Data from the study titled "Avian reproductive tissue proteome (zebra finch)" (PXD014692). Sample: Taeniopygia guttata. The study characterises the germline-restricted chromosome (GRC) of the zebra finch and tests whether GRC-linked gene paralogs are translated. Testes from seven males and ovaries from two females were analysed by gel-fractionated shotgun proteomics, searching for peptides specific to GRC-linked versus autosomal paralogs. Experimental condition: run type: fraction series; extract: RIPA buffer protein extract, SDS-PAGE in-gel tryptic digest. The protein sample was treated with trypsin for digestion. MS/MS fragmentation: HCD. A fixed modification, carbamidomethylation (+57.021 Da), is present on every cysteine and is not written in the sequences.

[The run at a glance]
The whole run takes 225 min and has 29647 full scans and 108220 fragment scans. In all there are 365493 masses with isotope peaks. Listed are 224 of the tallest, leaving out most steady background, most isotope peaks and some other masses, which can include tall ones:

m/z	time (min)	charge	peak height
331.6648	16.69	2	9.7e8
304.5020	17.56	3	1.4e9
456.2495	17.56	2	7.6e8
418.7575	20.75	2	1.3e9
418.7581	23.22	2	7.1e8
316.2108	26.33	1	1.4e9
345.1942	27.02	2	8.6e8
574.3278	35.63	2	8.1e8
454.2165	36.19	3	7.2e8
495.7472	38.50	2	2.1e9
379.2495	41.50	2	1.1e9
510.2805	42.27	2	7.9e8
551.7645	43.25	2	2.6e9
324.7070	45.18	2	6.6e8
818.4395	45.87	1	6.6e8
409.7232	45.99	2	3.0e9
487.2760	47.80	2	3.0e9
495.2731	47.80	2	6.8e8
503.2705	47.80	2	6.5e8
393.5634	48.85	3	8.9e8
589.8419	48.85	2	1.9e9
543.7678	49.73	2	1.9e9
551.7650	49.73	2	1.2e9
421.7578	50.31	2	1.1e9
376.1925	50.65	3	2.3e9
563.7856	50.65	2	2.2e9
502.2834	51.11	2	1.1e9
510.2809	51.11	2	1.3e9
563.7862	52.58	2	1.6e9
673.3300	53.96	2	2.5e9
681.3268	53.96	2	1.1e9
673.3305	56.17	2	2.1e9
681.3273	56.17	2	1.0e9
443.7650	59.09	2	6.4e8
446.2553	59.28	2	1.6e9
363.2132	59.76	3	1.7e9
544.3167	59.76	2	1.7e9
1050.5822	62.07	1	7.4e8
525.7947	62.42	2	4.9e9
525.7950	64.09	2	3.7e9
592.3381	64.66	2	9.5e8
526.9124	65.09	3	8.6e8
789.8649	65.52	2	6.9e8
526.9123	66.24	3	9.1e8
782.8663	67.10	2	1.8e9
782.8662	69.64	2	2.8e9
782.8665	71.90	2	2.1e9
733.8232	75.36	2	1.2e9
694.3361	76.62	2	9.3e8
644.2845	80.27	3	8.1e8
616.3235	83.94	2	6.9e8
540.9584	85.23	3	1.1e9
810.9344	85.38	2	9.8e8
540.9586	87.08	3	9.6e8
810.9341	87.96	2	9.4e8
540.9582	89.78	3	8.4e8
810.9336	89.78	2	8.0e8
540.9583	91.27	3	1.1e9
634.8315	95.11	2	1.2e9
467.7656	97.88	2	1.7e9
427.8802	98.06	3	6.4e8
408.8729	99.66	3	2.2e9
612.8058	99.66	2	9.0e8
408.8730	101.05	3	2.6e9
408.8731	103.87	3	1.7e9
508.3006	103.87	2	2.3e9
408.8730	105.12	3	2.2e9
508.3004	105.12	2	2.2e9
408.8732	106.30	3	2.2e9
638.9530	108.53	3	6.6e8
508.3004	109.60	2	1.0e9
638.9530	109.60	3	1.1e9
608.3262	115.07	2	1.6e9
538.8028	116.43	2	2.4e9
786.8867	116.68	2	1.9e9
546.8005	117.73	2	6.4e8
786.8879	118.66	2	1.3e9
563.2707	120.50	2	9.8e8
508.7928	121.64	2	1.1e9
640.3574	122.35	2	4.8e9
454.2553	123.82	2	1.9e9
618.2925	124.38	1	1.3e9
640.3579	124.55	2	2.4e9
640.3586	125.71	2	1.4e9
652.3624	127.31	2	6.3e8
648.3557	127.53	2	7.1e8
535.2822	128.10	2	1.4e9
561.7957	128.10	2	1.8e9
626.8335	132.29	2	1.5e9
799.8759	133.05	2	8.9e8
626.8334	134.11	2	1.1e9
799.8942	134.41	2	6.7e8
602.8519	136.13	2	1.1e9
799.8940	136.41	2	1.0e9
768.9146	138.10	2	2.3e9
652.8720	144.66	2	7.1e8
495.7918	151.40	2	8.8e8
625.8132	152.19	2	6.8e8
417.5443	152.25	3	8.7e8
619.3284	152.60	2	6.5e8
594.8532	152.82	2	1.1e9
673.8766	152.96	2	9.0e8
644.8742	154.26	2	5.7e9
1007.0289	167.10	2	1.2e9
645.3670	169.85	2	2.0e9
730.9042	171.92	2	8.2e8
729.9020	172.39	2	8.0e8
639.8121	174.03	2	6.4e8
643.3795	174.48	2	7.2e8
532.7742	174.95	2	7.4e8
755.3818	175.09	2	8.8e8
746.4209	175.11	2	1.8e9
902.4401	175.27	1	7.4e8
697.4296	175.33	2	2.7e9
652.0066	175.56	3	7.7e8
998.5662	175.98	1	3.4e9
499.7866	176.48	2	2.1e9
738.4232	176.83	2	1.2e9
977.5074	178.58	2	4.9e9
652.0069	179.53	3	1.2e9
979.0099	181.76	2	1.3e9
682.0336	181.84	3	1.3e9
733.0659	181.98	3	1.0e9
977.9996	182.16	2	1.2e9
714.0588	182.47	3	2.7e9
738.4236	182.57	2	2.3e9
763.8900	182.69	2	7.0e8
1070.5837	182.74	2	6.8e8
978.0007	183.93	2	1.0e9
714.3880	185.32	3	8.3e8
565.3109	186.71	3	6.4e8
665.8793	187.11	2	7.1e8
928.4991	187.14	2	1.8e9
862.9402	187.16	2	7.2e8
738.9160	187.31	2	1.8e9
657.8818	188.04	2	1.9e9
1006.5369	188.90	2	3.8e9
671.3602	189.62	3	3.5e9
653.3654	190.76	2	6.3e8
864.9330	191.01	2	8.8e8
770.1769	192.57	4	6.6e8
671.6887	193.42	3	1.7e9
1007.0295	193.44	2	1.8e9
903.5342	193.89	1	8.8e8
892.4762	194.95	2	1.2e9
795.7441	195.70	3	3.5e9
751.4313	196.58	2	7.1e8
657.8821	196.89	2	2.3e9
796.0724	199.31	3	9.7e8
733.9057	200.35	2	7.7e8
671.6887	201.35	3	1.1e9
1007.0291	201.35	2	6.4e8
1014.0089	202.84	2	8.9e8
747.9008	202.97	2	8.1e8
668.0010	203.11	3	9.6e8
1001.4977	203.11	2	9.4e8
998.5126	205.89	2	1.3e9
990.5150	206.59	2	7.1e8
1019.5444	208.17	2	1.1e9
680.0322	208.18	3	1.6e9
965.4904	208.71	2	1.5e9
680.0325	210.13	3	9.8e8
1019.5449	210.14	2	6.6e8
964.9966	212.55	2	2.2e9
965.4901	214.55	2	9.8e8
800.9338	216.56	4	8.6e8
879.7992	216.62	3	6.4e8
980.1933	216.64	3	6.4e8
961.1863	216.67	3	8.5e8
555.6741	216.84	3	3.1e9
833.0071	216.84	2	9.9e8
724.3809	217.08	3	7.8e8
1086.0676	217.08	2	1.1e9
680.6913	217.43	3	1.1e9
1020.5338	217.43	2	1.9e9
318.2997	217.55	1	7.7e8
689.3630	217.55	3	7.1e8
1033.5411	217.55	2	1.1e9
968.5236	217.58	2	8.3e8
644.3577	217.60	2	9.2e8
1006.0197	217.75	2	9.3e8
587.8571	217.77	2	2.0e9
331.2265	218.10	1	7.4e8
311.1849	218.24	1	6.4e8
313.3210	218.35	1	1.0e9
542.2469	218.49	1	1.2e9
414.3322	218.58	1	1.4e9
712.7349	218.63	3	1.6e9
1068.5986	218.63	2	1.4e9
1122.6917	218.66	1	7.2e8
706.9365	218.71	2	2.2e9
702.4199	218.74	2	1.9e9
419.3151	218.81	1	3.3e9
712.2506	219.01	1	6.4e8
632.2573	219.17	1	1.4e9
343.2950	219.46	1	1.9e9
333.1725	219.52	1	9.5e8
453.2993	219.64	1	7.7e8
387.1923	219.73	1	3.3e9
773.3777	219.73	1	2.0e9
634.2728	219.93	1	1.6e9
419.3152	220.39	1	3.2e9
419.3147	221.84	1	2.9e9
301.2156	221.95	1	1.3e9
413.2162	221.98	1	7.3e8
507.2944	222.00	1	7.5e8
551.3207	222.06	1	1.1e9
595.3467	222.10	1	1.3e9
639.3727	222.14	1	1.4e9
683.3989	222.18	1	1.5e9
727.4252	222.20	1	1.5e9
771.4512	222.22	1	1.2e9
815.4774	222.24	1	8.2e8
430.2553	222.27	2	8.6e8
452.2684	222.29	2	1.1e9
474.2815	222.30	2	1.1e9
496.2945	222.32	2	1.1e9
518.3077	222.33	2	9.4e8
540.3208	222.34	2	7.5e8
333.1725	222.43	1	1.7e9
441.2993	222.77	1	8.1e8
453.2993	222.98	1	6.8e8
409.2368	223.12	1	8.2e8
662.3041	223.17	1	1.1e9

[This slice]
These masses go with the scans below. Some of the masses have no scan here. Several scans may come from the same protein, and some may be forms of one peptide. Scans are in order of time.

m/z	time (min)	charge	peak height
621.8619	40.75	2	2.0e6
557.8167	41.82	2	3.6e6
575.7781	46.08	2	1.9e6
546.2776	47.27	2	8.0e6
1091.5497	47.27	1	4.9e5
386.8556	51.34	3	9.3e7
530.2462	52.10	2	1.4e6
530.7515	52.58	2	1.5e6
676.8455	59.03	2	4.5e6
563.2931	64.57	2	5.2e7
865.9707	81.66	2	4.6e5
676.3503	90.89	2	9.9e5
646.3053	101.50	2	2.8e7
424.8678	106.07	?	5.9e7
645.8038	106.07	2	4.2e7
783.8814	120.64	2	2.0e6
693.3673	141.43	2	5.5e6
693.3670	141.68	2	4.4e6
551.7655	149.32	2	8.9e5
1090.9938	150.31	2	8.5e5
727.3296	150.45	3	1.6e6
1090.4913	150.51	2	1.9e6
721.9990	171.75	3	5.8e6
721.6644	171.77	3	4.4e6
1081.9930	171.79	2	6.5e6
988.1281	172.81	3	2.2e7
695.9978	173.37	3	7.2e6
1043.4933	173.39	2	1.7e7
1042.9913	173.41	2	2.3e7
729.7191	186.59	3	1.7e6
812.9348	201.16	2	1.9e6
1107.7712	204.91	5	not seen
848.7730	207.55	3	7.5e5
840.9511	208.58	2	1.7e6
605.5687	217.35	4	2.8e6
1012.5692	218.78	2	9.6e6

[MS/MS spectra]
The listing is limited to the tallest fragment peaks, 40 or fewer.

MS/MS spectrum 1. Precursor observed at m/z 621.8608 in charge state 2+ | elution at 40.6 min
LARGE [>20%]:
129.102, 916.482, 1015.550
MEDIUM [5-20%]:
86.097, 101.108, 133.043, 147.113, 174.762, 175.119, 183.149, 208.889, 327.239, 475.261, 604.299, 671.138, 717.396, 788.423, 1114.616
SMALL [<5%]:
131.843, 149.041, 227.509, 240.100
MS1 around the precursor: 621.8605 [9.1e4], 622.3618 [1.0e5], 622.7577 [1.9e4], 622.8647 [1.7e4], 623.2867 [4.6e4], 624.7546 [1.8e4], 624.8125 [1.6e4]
Sequence: KVVQALEQTAR, confident, 99%
Peak assignments:
L/I immonium	86.097
a_1	101.108
y_1	175.119
b_3	327.239
y_4	475.261
y_5	604.299
y_7	788.423
y_8	916.482
y_9	1015.550
y_10	1114.616

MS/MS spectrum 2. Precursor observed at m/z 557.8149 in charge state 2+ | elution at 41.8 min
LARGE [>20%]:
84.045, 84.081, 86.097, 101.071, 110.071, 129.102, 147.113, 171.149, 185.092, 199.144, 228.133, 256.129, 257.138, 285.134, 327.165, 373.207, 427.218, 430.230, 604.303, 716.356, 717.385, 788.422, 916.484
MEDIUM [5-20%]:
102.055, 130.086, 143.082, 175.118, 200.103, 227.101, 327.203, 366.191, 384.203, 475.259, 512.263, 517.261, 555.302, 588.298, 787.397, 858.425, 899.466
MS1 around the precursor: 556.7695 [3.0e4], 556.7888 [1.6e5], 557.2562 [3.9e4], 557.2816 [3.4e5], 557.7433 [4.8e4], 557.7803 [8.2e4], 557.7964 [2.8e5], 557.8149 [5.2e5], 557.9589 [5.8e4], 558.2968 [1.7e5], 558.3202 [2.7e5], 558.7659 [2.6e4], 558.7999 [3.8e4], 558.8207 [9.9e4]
Relative to scan 1, this peptide measures about 128.09 Da lighter. The peaks in common include that scan's y_1, y_4, y_5, y_7 and y_8. Moved by the same mass: scan 1's b_3 to 199.144 (b_2 here).
Sequence: VVQALEQTAR, confident, 99%
Peak assignments:
E-18 immonium	84.045
L/I immonium	86.097
Q immonium	101.071
E immonium	102.055
a_2	171.149
y_1	175.118
b_2	199.144
b_3	327.203
y_4	475.259
y_5	604.303
y_6	717.385
y_7	788.422
y_8-17	899.466
y_8	916.484

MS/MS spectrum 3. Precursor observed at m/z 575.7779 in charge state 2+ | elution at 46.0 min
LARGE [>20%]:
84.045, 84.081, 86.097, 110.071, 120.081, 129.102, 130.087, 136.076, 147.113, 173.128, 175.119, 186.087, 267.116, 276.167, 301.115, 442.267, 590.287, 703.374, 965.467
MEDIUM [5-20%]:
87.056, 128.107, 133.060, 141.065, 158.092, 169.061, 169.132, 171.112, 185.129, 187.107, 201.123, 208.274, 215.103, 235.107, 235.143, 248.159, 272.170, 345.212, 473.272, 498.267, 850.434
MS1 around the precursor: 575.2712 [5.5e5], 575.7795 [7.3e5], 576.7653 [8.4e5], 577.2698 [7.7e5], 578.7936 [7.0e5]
Sequence: ANDFIQADTR, confident, 99%
Peak assignments:
Q-17 immonium	84.045
L/I immonium	86.097
N immonium	87.056
F immonium	120.081
a_2	158.092
b_2-17	169.061
y_1	175.119
b_2	186.087
y_2	276.167
b_3	301.115
y_5	590.287
y_6	703.374
y_7	850.434
y_8	965.467

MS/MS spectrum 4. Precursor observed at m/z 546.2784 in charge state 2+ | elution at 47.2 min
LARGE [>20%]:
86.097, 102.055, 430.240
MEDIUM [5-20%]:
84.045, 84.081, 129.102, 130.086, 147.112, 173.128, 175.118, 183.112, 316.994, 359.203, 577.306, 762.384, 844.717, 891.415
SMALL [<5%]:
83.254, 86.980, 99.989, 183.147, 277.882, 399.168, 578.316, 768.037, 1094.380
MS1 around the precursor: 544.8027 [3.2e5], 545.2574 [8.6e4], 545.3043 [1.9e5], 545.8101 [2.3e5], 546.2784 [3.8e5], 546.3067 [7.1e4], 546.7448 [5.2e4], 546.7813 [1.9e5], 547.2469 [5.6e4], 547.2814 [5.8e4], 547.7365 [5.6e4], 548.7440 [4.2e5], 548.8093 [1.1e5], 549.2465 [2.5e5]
Sequence: LSENAFAPSR, fairly confident, 95%
Peak assignments:
E-18 immonium	84.045
L/I immonium	86.097
E immonium	102.055
a_2	173.128
y_1	175.118
b_2-18	183.112
y_3	359.203
y_4	430.240
y_5	577.306
y_7	762.384
y_8	891.415

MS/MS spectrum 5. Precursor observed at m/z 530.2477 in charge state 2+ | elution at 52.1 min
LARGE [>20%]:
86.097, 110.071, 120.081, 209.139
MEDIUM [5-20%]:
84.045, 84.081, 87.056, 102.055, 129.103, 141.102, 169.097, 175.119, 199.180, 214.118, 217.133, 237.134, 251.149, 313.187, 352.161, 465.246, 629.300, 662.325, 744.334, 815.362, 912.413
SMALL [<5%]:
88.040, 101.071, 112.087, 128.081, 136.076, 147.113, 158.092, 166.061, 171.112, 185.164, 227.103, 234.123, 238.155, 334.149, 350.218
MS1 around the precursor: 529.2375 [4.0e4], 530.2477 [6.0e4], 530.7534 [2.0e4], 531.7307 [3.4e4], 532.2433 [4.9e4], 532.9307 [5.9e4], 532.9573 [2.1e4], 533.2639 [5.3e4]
Sequence: FPADQYYR, fairly confident, 90%
Peak assignments:
Q-17 immonium	84.045
D immonium	88.040
Q immonium	101.071
R-17 immonium	112.087
F immonium	120.081
Y immonium	136.076
y_1-17	158.092
y_1	175.119
a_2	217.133
y_4	629.300
y_5	744.334
y_6	815.362
y_7	912.413

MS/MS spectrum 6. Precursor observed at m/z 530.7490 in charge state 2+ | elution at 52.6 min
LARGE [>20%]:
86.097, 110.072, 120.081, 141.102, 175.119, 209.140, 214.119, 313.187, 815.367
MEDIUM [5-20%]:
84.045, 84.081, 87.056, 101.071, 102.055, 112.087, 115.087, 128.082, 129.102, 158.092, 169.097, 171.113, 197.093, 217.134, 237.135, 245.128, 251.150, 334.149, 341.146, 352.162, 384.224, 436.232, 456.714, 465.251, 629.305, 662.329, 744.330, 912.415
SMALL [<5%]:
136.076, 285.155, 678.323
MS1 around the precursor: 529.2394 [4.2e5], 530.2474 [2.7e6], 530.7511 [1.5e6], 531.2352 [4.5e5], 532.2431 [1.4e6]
Sequence: FPADQYYR at M+1, confident, 99%
Peak assignments:
Q-17 immonium	84.045
Q immonium	101.071
R-17 immonium	112.087
F immonium	120.081
Y immonium	136.076
y_1-17	158.092
y_1	175.119
a_2	217.134
b_2	245.128
y_7^2	456.714
y_4	629.305
y_5	744.330
y_6	815.367
y_7	912.415

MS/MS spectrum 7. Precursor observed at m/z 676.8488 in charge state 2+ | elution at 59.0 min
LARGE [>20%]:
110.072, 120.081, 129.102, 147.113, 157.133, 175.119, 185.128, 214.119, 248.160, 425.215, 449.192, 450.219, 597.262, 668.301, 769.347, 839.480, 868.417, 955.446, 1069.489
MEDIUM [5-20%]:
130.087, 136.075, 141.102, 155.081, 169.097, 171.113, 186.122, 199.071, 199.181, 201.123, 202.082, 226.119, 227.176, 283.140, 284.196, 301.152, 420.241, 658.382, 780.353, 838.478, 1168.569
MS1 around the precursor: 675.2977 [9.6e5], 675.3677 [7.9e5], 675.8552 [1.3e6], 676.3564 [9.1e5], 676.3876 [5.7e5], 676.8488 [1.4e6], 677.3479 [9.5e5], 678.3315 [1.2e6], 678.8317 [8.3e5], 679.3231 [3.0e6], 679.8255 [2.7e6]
Sequence: LAVNSVTAGDYSR, confident, 99%
Peak assignments:
Y immonium	136.075
a_2	157.133
internal AV	171.113
y_1	175.119
b_2	185.128
internal VN-28	186.122
internal VT	201.123
internal NS	202.082
internal VN	214.119
internal VNS-18	283.140
b_3	284.196
internal VNS	301.152
y_3	425.215
y_5	597.262
y_6	668.301
y_7	769.347
y_8	868.417
y_9	955.446
y_10	1069.489
y_11	1168.569

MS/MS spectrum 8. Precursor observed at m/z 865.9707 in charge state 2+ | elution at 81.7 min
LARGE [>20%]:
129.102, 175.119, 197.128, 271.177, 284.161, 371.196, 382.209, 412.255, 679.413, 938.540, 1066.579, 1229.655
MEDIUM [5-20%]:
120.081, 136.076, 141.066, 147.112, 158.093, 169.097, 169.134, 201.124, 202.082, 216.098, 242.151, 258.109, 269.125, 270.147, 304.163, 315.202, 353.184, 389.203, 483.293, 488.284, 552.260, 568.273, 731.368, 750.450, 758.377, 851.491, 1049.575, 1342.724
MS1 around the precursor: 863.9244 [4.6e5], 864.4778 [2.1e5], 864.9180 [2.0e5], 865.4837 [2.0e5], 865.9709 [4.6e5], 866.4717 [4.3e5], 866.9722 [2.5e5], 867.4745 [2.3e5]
Sequence: ISSTLYQSTAPVAPPAK, confident, 99%
Peak assignments:
y_1-18	129.102
Y immonium	136.076
y_1	147.112
internal AP	169.097
internal PV-28	169.134
internal PV	197.128
b_2	201.124
internal QS	216.098
b_3-18	270.147
y_3	315.202
b_4-18	371.196
b_4	389.203
y_4	412.255
y_5	483.293
y_7	679.413
y_8	750.450
y_9	851.491
y_11	1066.579
y_12	1229.655
y_13	1342.724

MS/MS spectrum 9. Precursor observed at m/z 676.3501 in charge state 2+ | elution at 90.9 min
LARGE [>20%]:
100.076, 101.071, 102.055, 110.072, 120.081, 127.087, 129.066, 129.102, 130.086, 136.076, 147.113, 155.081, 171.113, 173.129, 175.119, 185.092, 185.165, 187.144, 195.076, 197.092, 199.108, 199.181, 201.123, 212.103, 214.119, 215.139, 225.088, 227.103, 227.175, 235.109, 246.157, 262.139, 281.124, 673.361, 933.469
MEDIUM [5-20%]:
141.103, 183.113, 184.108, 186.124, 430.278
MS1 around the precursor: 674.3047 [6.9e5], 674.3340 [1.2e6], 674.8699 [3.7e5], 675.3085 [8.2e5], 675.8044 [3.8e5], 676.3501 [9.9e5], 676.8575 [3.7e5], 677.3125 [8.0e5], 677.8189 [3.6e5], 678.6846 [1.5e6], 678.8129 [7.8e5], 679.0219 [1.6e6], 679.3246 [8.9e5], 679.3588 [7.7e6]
Sequence: none found

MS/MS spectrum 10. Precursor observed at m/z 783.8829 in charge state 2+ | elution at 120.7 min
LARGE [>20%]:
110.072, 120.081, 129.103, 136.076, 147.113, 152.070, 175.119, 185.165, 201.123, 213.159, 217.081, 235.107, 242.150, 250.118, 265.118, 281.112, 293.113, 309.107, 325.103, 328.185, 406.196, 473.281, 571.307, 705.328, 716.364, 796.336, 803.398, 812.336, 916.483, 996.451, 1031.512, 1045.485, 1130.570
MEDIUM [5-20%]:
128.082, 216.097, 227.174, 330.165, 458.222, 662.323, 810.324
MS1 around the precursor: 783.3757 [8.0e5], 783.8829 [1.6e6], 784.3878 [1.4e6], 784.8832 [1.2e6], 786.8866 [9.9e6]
Sequence: TDIQIALP[Oxidation]SGCYGR, doubtful, 35%
Peak assignments:
Y immonium	136.076
y_1	175.119
b_2	217.081
b_3	330.165
b_4	458.222
b_5	571.307
y_7	812.336
y_9	996.451

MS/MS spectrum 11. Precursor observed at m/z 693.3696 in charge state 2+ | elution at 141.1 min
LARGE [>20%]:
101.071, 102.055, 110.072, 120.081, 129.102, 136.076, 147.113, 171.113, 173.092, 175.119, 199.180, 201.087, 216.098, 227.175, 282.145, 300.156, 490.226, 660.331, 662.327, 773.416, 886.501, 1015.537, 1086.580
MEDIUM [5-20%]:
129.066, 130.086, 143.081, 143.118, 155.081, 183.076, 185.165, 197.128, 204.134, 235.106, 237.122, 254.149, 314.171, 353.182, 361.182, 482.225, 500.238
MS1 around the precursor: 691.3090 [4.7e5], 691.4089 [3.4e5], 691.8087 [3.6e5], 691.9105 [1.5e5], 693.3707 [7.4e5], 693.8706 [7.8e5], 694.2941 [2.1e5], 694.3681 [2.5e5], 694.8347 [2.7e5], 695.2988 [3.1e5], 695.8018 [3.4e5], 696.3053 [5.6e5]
Sequence: EAVAEILGIEADR, confident, 99%
Peak assignments:
a_1	102.055
internal AV-28	143.118
internal AV	171.113
a_2	173.092
y_1	175.119
b_2-18	183.076
internal IL-28	199.180
b_2	201.087
internal IL	227.175
b_3-18	282.145
b_3	300.156
internal AEI	314.171
b_4-18	353.182
y_3	361.182
b_5-18	482.225
y_4	490.226
b_5	500.238
y_6	660.331
y_7	773.416
y_8	886.501
y_9	1015.537
y_10	1086.580

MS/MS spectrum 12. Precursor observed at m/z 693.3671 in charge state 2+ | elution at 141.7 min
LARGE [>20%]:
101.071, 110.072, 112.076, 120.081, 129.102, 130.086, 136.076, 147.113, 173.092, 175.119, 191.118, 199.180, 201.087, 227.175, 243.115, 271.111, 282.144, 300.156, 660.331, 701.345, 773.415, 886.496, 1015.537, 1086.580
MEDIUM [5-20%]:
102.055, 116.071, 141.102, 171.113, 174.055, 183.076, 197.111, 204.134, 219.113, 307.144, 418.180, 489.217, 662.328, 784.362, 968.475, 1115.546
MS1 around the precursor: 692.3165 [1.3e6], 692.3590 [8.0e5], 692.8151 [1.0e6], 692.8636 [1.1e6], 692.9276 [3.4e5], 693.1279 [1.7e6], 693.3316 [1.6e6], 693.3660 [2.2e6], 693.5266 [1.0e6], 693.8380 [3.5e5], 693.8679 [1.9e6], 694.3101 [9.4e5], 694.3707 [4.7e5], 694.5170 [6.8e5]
The same precursor as scan 11. Recurring here: scan 11's b_2, b_3, y_1, y_6, y_7, y_8, y_9 and y_10.
Sequence: EAVAEILGIEADR, confident, 99%
Peak assignments:
a_1	102.055
a_2	173.092
y_1	175.119
b_2-18	183.076
b_2	201.087
b_3-18	282.144
b_3	300.156
y_6	660.331
y_7	773.415
y_8	886.496
y_9	1015.537
y_10	1086.580

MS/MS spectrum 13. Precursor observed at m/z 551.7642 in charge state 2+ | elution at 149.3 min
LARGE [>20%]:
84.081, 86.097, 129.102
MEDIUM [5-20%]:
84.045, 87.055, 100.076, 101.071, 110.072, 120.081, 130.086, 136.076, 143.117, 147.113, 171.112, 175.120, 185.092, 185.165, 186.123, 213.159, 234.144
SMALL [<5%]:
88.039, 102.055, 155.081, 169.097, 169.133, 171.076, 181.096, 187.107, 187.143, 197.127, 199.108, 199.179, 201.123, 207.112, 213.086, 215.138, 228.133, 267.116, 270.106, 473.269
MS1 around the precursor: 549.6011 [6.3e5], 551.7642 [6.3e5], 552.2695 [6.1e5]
Sequence: unidentified

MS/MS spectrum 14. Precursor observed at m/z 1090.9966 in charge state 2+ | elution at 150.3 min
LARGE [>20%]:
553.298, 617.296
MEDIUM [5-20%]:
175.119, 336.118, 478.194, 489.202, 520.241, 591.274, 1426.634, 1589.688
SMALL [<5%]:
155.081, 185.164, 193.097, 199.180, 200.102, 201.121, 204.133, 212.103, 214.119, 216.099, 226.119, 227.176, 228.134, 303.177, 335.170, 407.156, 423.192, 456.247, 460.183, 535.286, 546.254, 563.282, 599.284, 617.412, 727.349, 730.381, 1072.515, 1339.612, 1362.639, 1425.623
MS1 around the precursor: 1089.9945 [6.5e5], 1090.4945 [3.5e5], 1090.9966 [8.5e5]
Sequence: AAGYDLYSAYDCVIPPM[Oxidation]EK at M+2, fairly confident, 90%
Peak assignments:
b_3	200.102
internal GYD	336.118
internal AGYD	407.156
y_3	423.192
y_4-64	456.247
b_5-18	460.183
b_5	478.194
y_4	520.241
y_5-64	553.298
a_6	563.282
b_6	591.274
y_5-18	599.284
y_5	617.296
y_6	730.381
y_12	1425.623
y_12+i	1426.634

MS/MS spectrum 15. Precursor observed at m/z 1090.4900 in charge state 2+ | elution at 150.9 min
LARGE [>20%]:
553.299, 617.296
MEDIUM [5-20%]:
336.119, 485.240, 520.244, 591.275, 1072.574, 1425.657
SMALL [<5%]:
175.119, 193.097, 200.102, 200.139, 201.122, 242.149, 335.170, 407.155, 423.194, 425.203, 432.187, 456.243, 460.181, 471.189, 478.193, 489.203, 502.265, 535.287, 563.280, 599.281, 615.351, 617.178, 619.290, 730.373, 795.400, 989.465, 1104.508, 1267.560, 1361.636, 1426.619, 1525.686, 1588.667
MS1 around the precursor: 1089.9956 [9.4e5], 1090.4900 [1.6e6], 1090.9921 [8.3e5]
Sequence: AAGYDLYSAYDCVIPPM[Oxidation]EK at M+1, confident, 98%
Peak assignments:
b_3	200.102
internal GYD	336.119
internal AGYD	407.155
y_3	423.194
y_4-64	456.243
b_5-18	460.181
internal PPM[Oxidation]E	471.189
b_5	478.193
y_4	520.244
y_5-64	553.299
a_6	563.280
b_6	591.275
y_5-18	599.281
y_5	617.296
y_6	730.373
y_8	989.465
y_9	1104.508
y_10	1267.560
y_12-64	1361.636
y_12	1425.657

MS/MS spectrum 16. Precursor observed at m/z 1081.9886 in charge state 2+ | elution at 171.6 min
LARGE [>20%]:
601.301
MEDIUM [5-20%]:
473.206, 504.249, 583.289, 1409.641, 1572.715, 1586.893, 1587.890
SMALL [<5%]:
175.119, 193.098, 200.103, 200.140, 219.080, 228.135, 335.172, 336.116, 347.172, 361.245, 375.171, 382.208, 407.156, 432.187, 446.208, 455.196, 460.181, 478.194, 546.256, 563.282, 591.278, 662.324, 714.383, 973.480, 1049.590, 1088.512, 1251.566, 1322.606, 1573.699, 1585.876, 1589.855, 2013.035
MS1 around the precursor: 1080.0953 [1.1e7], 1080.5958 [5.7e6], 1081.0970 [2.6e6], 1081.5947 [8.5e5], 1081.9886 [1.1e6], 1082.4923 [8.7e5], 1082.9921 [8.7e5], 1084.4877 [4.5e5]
Sequence: AAGYDLYSAYDCVIPPMEK, confident, 99%
Peak assignments:
b_3	200.103
internal GYD	336.116
internal AGYD	407.156
internal PPME	455.196
b_5-18	460.181
b_5	478.194
y_4	504.249
a_6	563.282
y_5-18	583.289
b_6	591.278
y_5	601.301
y_6	714.383
y_8	973.480
y_9	1088.512
y_10	1251.566
y_11	1322.606
y_12	1409.641
y_13	1572.715

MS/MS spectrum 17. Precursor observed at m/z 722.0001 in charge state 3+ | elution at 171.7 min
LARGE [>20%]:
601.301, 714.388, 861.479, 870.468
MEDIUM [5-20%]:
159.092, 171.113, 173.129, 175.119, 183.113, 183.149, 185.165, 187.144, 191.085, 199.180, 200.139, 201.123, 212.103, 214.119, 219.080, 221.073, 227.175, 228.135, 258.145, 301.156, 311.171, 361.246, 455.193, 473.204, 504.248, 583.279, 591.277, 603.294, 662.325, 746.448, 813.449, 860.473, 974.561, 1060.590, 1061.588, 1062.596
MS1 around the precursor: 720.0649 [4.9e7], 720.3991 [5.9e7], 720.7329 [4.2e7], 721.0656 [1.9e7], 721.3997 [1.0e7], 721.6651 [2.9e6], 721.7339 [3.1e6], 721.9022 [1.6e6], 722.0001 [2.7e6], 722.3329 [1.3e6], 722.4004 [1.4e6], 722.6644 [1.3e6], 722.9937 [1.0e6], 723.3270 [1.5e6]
Sequence: AAGYDLYSAYDCVIPPMEK at M+1, fairly confident, 90%
Peak assignments:
y_2-18	258.145
y_5^2	301.156
internal PPME	455.193
y_4	504.248
b_6	591.277
y_5	601.301
y_6	714.388
y_7	813.449

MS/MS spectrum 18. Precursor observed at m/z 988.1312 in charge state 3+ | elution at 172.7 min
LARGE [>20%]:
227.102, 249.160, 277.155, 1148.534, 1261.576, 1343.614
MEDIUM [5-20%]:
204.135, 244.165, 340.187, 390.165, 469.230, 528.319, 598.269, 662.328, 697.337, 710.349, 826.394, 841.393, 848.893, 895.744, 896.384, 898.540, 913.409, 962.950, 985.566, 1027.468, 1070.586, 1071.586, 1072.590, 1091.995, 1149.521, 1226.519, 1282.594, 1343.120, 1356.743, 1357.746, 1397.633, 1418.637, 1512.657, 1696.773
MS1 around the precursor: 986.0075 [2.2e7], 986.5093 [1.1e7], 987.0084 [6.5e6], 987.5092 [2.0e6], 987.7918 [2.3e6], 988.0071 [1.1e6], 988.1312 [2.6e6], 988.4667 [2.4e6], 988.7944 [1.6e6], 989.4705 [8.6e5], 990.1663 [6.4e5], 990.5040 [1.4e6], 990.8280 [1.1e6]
Sequence: IYYPELEEVEALDDTERGEGGFGSTGK at M+1, confident, 99%
Peak assignments:
y_2	204.135
internal PE	227.102
a_2	249.160
b_2	277.155
internal PEL	340.187
internal YPE	390.165
internal PELE	469.230
internal PELEE	598.269
internal PELEEV	697.337
y_8	710.349
y_24^3	841.393
y_17^2	848.893
y_25^3	895.744
y_18^2	913.409
y_19^2	962.950
y_20^2	1027.468
y_21^2	1091.995
y_22^2	1148.534
y_24^2	1261.576
y_13	1282.594
y_25^2	1343.120
y_25^2+i	1343.614
y_14	1397.633
y_15	1512.657
y_17	1696.773

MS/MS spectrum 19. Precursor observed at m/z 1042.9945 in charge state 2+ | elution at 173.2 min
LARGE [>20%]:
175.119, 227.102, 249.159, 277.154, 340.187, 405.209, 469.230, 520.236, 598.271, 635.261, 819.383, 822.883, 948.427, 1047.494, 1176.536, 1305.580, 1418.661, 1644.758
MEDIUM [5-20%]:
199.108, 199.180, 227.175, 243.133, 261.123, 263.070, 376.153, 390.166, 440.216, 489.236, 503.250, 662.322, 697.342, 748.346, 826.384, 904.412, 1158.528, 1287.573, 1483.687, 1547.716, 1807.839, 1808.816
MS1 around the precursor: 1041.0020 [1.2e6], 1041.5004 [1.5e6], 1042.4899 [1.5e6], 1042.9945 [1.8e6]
Sequence: IYYPELEEVEALDDTER at M+1, confident, 99%
Peak assignments:
y_1	175.119
internal PE-28	199.108
internal PE	227.102
internal EL	243.133
a_2	249.159
internal YP	261.123
b_2	277.154
internal PEL	340.187
internal YPE	390.166
y_3	405.209
b_3	440.216
internal PELE	469.230
internal YPEL	503.250
y_4	520.236
internal PELEE	598.271
y_5	635.261
internal PELEEV	697.342
y_6	748.346
y_7	819.383
y_14^2	822.883
y_15^2	904.412
y_8	948.427
y_9	1047.494
y_10-18	1158.528
y_10	1176.536
y_11-18	1287.573
y_11	1305.580
y_12	1418.661
y_13	1547.716
y_14	1644.758

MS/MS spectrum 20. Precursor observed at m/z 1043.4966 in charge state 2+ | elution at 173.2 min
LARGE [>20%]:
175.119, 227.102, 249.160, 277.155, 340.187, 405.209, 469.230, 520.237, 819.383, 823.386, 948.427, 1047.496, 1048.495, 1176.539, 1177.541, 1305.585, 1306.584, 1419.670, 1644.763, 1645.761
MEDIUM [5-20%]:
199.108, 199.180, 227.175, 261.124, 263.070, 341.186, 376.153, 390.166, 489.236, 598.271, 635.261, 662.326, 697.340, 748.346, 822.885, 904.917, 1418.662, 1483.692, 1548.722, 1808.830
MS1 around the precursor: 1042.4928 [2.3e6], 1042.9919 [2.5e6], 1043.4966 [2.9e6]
Sequence: IYYPELEEVEALDDTER at M+2, confident, 99%
Peak assignments:
y_1	175.119
internal PE-28	199.108
internal PE	227.102
a_2	249.160
internal YP	261.124
b_2	277.155
internal PEL	340.187
internal YPE	390.166
y_3	405.209
internal PELE	469.230
y_4	520.237
internal PELEE	598.271
y_5	635.261
internal PELEEV	697.340
y_6	748.346
y_7	819.383
y_14^2	822.885
y_14^2+i	823.386
y_8	948.427
y_9	1047.496
y_9+i	1048.495
y_10	1176.539
y_10+i	1177.541
y_11	1305.585
y_11+i	1306.584
y_12	1418.662
y_12+i	1419.670
y_14	1644.763
y_14+i	1645.761

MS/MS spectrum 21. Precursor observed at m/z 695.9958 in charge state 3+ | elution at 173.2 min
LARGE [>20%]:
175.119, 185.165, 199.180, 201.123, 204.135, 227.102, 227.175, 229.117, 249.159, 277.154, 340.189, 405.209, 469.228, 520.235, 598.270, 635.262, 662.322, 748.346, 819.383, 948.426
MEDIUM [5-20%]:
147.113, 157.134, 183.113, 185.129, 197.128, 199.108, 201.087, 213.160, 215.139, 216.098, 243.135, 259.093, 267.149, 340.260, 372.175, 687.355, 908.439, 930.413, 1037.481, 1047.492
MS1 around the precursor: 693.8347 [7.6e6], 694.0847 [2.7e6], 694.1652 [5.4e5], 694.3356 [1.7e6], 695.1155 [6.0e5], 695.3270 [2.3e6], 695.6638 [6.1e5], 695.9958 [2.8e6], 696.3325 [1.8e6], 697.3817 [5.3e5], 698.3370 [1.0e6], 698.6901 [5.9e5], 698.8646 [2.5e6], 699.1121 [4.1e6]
Sequence: IYYPELEEVEALDDTER at M+2, confident, 99%
Peak assignments:
internal AL-28	157.134
y_1	175.119
internal AL	185.129
internal PE-28	199.108
internal EA	201.087
internal EV-28	201.123
internal EL-28	215.139
internal PE	227.102
internal EV	229.117
internal EL	243.135
a_2	249.159
internal EE	259.093
b_2	277.154
internal PEL	340.189
internal ELE	372.175
y_3	405.209
internal PELE	469.228
y_4	520.235
internal PELEE	598.270
y_5	635.262
y_6	748.346
y_7	819.383
b_7	908.439
y_8-18	930.413
y_8	948.426
b_8	1037.481
y_9	1047.492

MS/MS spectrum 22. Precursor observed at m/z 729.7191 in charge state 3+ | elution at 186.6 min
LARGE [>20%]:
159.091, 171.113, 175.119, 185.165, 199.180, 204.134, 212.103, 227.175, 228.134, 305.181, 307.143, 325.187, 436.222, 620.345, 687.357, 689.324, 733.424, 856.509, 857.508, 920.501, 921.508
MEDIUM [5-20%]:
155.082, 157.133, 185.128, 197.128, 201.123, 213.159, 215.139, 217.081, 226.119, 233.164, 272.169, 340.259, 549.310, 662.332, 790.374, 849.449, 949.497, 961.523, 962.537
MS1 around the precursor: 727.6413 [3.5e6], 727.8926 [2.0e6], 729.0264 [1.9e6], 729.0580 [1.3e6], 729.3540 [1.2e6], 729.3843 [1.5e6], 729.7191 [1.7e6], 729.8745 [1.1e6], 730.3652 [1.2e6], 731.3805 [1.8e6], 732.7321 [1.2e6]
Sequence: LGANSGVHIIIFDEIDAICK at M+2, tentative, 50%
Peak assignments:
b_2	171.113
y_2	307.143
b_9	849.449
b_10	962.537

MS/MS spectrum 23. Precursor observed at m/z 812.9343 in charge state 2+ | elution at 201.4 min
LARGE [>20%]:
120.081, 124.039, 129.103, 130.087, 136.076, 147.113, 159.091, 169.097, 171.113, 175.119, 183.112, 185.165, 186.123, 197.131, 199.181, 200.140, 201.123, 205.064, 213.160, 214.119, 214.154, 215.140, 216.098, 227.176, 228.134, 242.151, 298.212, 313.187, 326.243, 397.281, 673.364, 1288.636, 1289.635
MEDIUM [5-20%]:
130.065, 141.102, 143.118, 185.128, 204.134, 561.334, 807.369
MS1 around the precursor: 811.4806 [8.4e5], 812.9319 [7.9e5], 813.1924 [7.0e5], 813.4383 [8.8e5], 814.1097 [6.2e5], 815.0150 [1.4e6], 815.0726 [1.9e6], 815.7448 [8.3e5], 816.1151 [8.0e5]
Sequence: GM[Oxidation]LENCILLSLFAK, tentative, 45%
Peak assignments:
F immonium	120.081
y_1-18	129.103
y_1-17	130.087
y_1	147.113
y_2-18	200.140
y_2-17	201.123
b_2	205.064

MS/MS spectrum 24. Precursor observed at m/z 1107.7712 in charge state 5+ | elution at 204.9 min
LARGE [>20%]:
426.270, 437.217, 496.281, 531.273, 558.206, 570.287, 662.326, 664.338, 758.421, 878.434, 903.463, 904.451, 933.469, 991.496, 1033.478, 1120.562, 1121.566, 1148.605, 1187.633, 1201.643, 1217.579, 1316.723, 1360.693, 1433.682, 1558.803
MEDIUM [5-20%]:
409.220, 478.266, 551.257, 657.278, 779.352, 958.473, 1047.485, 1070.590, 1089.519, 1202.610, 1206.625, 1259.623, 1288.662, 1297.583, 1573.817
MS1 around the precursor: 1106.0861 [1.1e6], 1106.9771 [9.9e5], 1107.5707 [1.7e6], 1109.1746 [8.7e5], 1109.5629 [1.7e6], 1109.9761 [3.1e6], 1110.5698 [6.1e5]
Sequence: no confident match

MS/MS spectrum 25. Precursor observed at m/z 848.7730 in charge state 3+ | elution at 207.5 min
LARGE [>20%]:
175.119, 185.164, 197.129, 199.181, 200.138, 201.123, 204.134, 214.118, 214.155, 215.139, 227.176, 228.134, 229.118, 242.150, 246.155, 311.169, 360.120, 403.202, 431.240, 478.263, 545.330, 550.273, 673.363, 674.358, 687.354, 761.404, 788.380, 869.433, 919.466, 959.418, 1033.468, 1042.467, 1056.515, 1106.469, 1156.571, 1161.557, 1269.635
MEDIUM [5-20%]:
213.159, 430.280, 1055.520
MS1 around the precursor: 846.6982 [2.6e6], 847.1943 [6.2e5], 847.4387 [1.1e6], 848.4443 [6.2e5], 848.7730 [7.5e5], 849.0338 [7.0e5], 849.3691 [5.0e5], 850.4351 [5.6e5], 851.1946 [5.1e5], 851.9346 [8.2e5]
Sequence: FHLGSYTIQNIITWSTSQFATK at M+1, fairly confident, 90%
Peak assignments:
b_7-18	788.380
y_8	869.433
b_8	919.466
y_9	1055.520
y_9+i	1056.515
y_10	1156.571
b_10	1161.557
y_11	1269.635

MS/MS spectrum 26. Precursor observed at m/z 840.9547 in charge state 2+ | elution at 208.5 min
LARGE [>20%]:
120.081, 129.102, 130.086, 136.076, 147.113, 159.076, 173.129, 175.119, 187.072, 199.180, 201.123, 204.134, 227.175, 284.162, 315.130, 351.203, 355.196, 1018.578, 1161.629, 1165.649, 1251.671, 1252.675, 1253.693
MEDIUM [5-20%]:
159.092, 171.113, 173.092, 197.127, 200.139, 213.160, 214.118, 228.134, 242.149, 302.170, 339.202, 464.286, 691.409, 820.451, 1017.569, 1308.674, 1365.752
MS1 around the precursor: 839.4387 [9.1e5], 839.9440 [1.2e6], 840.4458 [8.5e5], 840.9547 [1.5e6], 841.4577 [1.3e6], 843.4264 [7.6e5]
Sequence: SLTAFNNLENLIFGK, confident, 99%
Peak assignments:
F immonium	120.081
y_1-18	129.102
y_1-17	130.086
y_1	147.113
internal TA	173.092
a_2	173.129
internal LI-28	199.180
internal NL-28	200.139
b_2	201.123
y_2	204.134
internal LI	227.175
internal NL	228.134
b_3-18	284.162
b_3	302.170
y_3	351.203
b_4-18	355.196
y_4	464.286
y_6	691.409
y_7	820.451
y_10	1161.629

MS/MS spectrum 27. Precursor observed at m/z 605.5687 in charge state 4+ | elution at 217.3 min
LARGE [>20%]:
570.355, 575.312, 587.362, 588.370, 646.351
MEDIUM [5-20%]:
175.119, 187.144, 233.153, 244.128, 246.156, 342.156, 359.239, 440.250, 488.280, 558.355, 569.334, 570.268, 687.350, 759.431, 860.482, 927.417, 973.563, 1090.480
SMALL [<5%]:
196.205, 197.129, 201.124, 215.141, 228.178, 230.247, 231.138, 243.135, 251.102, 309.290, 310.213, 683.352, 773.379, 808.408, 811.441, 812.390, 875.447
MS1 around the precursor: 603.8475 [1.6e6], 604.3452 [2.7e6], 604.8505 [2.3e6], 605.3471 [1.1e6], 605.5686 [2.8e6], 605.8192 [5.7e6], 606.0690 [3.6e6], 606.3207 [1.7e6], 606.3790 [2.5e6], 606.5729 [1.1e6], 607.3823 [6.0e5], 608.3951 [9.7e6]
Sequence: GFHLDIEDYLSGVLTLASELAR, confident, 99%
Peak assignments:
y_1	175.119
internal LS	201.124
internal IE	243.135
internal SGV	244.128
y_2	246.156
b_3	342.156
y_3	359.239
y_4	488.280
b_5	570.268
y_5	575.312
y_6	646.351
b_6	683.352
y_7	759.431
b_7	812.390
y_8	860.482
b_8	927.417
y_9	973.563
b_9	1090.480

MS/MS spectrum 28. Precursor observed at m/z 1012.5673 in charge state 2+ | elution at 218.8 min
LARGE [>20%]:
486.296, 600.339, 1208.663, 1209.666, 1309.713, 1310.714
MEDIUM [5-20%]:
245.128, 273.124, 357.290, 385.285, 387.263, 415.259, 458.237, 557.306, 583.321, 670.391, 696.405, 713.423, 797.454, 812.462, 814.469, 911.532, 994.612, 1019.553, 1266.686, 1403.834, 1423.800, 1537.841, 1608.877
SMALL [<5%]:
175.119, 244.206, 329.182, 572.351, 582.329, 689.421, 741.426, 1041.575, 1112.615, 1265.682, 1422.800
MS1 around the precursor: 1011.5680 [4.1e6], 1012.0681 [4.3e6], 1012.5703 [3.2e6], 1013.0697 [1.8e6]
Sequence: MLNAREPKVVNGPEILNK at M+2, doubtful, 35%
Peak assignments:
b_2	245.128
y_6-17	696.405
y_6	713.423
b_12	1309.713
b_12+i	1310.714

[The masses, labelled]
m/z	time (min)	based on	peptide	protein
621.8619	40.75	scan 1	KVVQALEQTAR	TSN
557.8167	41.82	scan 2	VVQALEQTAR	TSN
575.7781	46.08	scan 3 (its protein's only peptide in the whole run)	ANDFIQADTR	MGP (rests on one peptide)
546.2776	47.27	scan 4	LSENAFAPSR	DUT
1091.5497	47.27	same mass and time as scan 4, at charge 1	LSENAFAPSR	DUT
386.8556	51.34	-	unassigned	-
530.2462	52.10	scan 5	FPADQYYR	TSN
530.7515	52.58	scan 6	FPADQYYR at M+1	TSN
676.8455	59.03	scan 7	LAVNSVTAGDYSR	TSN
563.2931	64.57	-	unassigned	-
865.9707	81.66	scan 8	ISSTLYQSTAPVAPPAK	KRTCAP2
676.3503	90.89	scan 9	unassigned	-
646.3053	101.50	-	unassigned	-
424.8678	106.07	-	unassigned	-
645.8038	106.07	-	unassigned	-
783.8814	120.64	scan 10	TDIQIALP[Oxidation]SGCYGR (only a guess)	DUT, if the peptide is right
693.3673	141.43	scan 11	EAVAEILGIEADR	TSN
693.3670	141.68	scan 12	EAVAEILGIEADR	TSN
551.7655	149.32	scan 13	unassigned	-
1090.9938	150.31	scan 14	AAGYDLYSAYDCVIPPM[Oxidation]EK at M+2	DUT
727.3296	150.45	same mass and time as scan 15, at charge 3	AAGYDLYSAYDCVIPPM[Oxidation]EK at M+1	DUT
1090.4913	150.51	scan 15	AAGYDLYSAYDCVIPPM[Oxidation]EK at M+1	DUT
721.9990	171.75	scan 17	AAGYDLYSAYDCVIPPMEK at M+1	DUT
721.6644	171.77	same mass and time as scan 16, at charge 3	AAGYDLYSAYDCVIPPMEK	DUT
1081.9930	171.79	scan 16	AAGYDLYSAYDCVIPPMEK	DUT
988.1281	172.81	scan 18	IYYPELEEVEALDDTERGEGGFGSTGK at M+1	DUT
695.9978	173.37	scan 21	IYYPELEEVEALDDTER at M+2	DUT
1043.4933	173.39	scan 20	IYYPELEEVEALDDTER at M+2	DUT
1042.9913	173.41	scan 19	IYYPELEEVEALDDTER at M+1	DUT
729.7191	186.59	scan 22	LGANSGVHIIIFDEIDAICK at M+2 (uncertain)	NSF, if the peptide is right
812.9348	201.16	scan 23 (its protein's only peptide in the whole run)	GM[Oxidation]LENCILLSLFAK (only a guess)	SDHAF2, if the peptide is right (rests on one peptide)
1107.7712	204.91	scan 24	unassigned	-
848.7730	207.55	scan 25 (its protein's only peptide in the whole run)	FHLGSYTIQNIITWSTSQFATK at M+1	LNPEP (rests on one peptide)
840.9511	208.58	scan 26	SLTAFNNLENLIFGK	KRTCAP2
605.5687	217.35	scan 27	GFHLDIEDYLSGVLTLASELAR	TSN
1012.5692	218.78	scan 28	MLNAREPKVVNGPEILNK at M+2 (only a guess)	NSF, if the peptide is right

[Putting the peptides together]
- Scans 1, 2, 5, 6, 7, 11, 12 and 27: 6 peptides of Translin (TSN, A0A674HNU0). These scans cover residues 361-371, 414-421, 452-464 and 467-501 of its 564 residues.
- Scans 4, 14, 15, 16, 17, 18, 19, 20 and 21: 4 peptides of Deoxyuridine 5'-triphosphate nucleotidohydrolase (DUT, B5FY95). These scans cover residues 33-42, 47-65 and 139-165 of its 166 residues. Scan 10 may belong here too.
- Scans 8 and 26: 2 peptides of Dolichyl-diphosphooligosaccharide--protein glycosyltransferase subunit KCP2 (KRTCAP2, A0A674GXK7). These scans cover residues 104-118 and 164-180 of its 189 residues.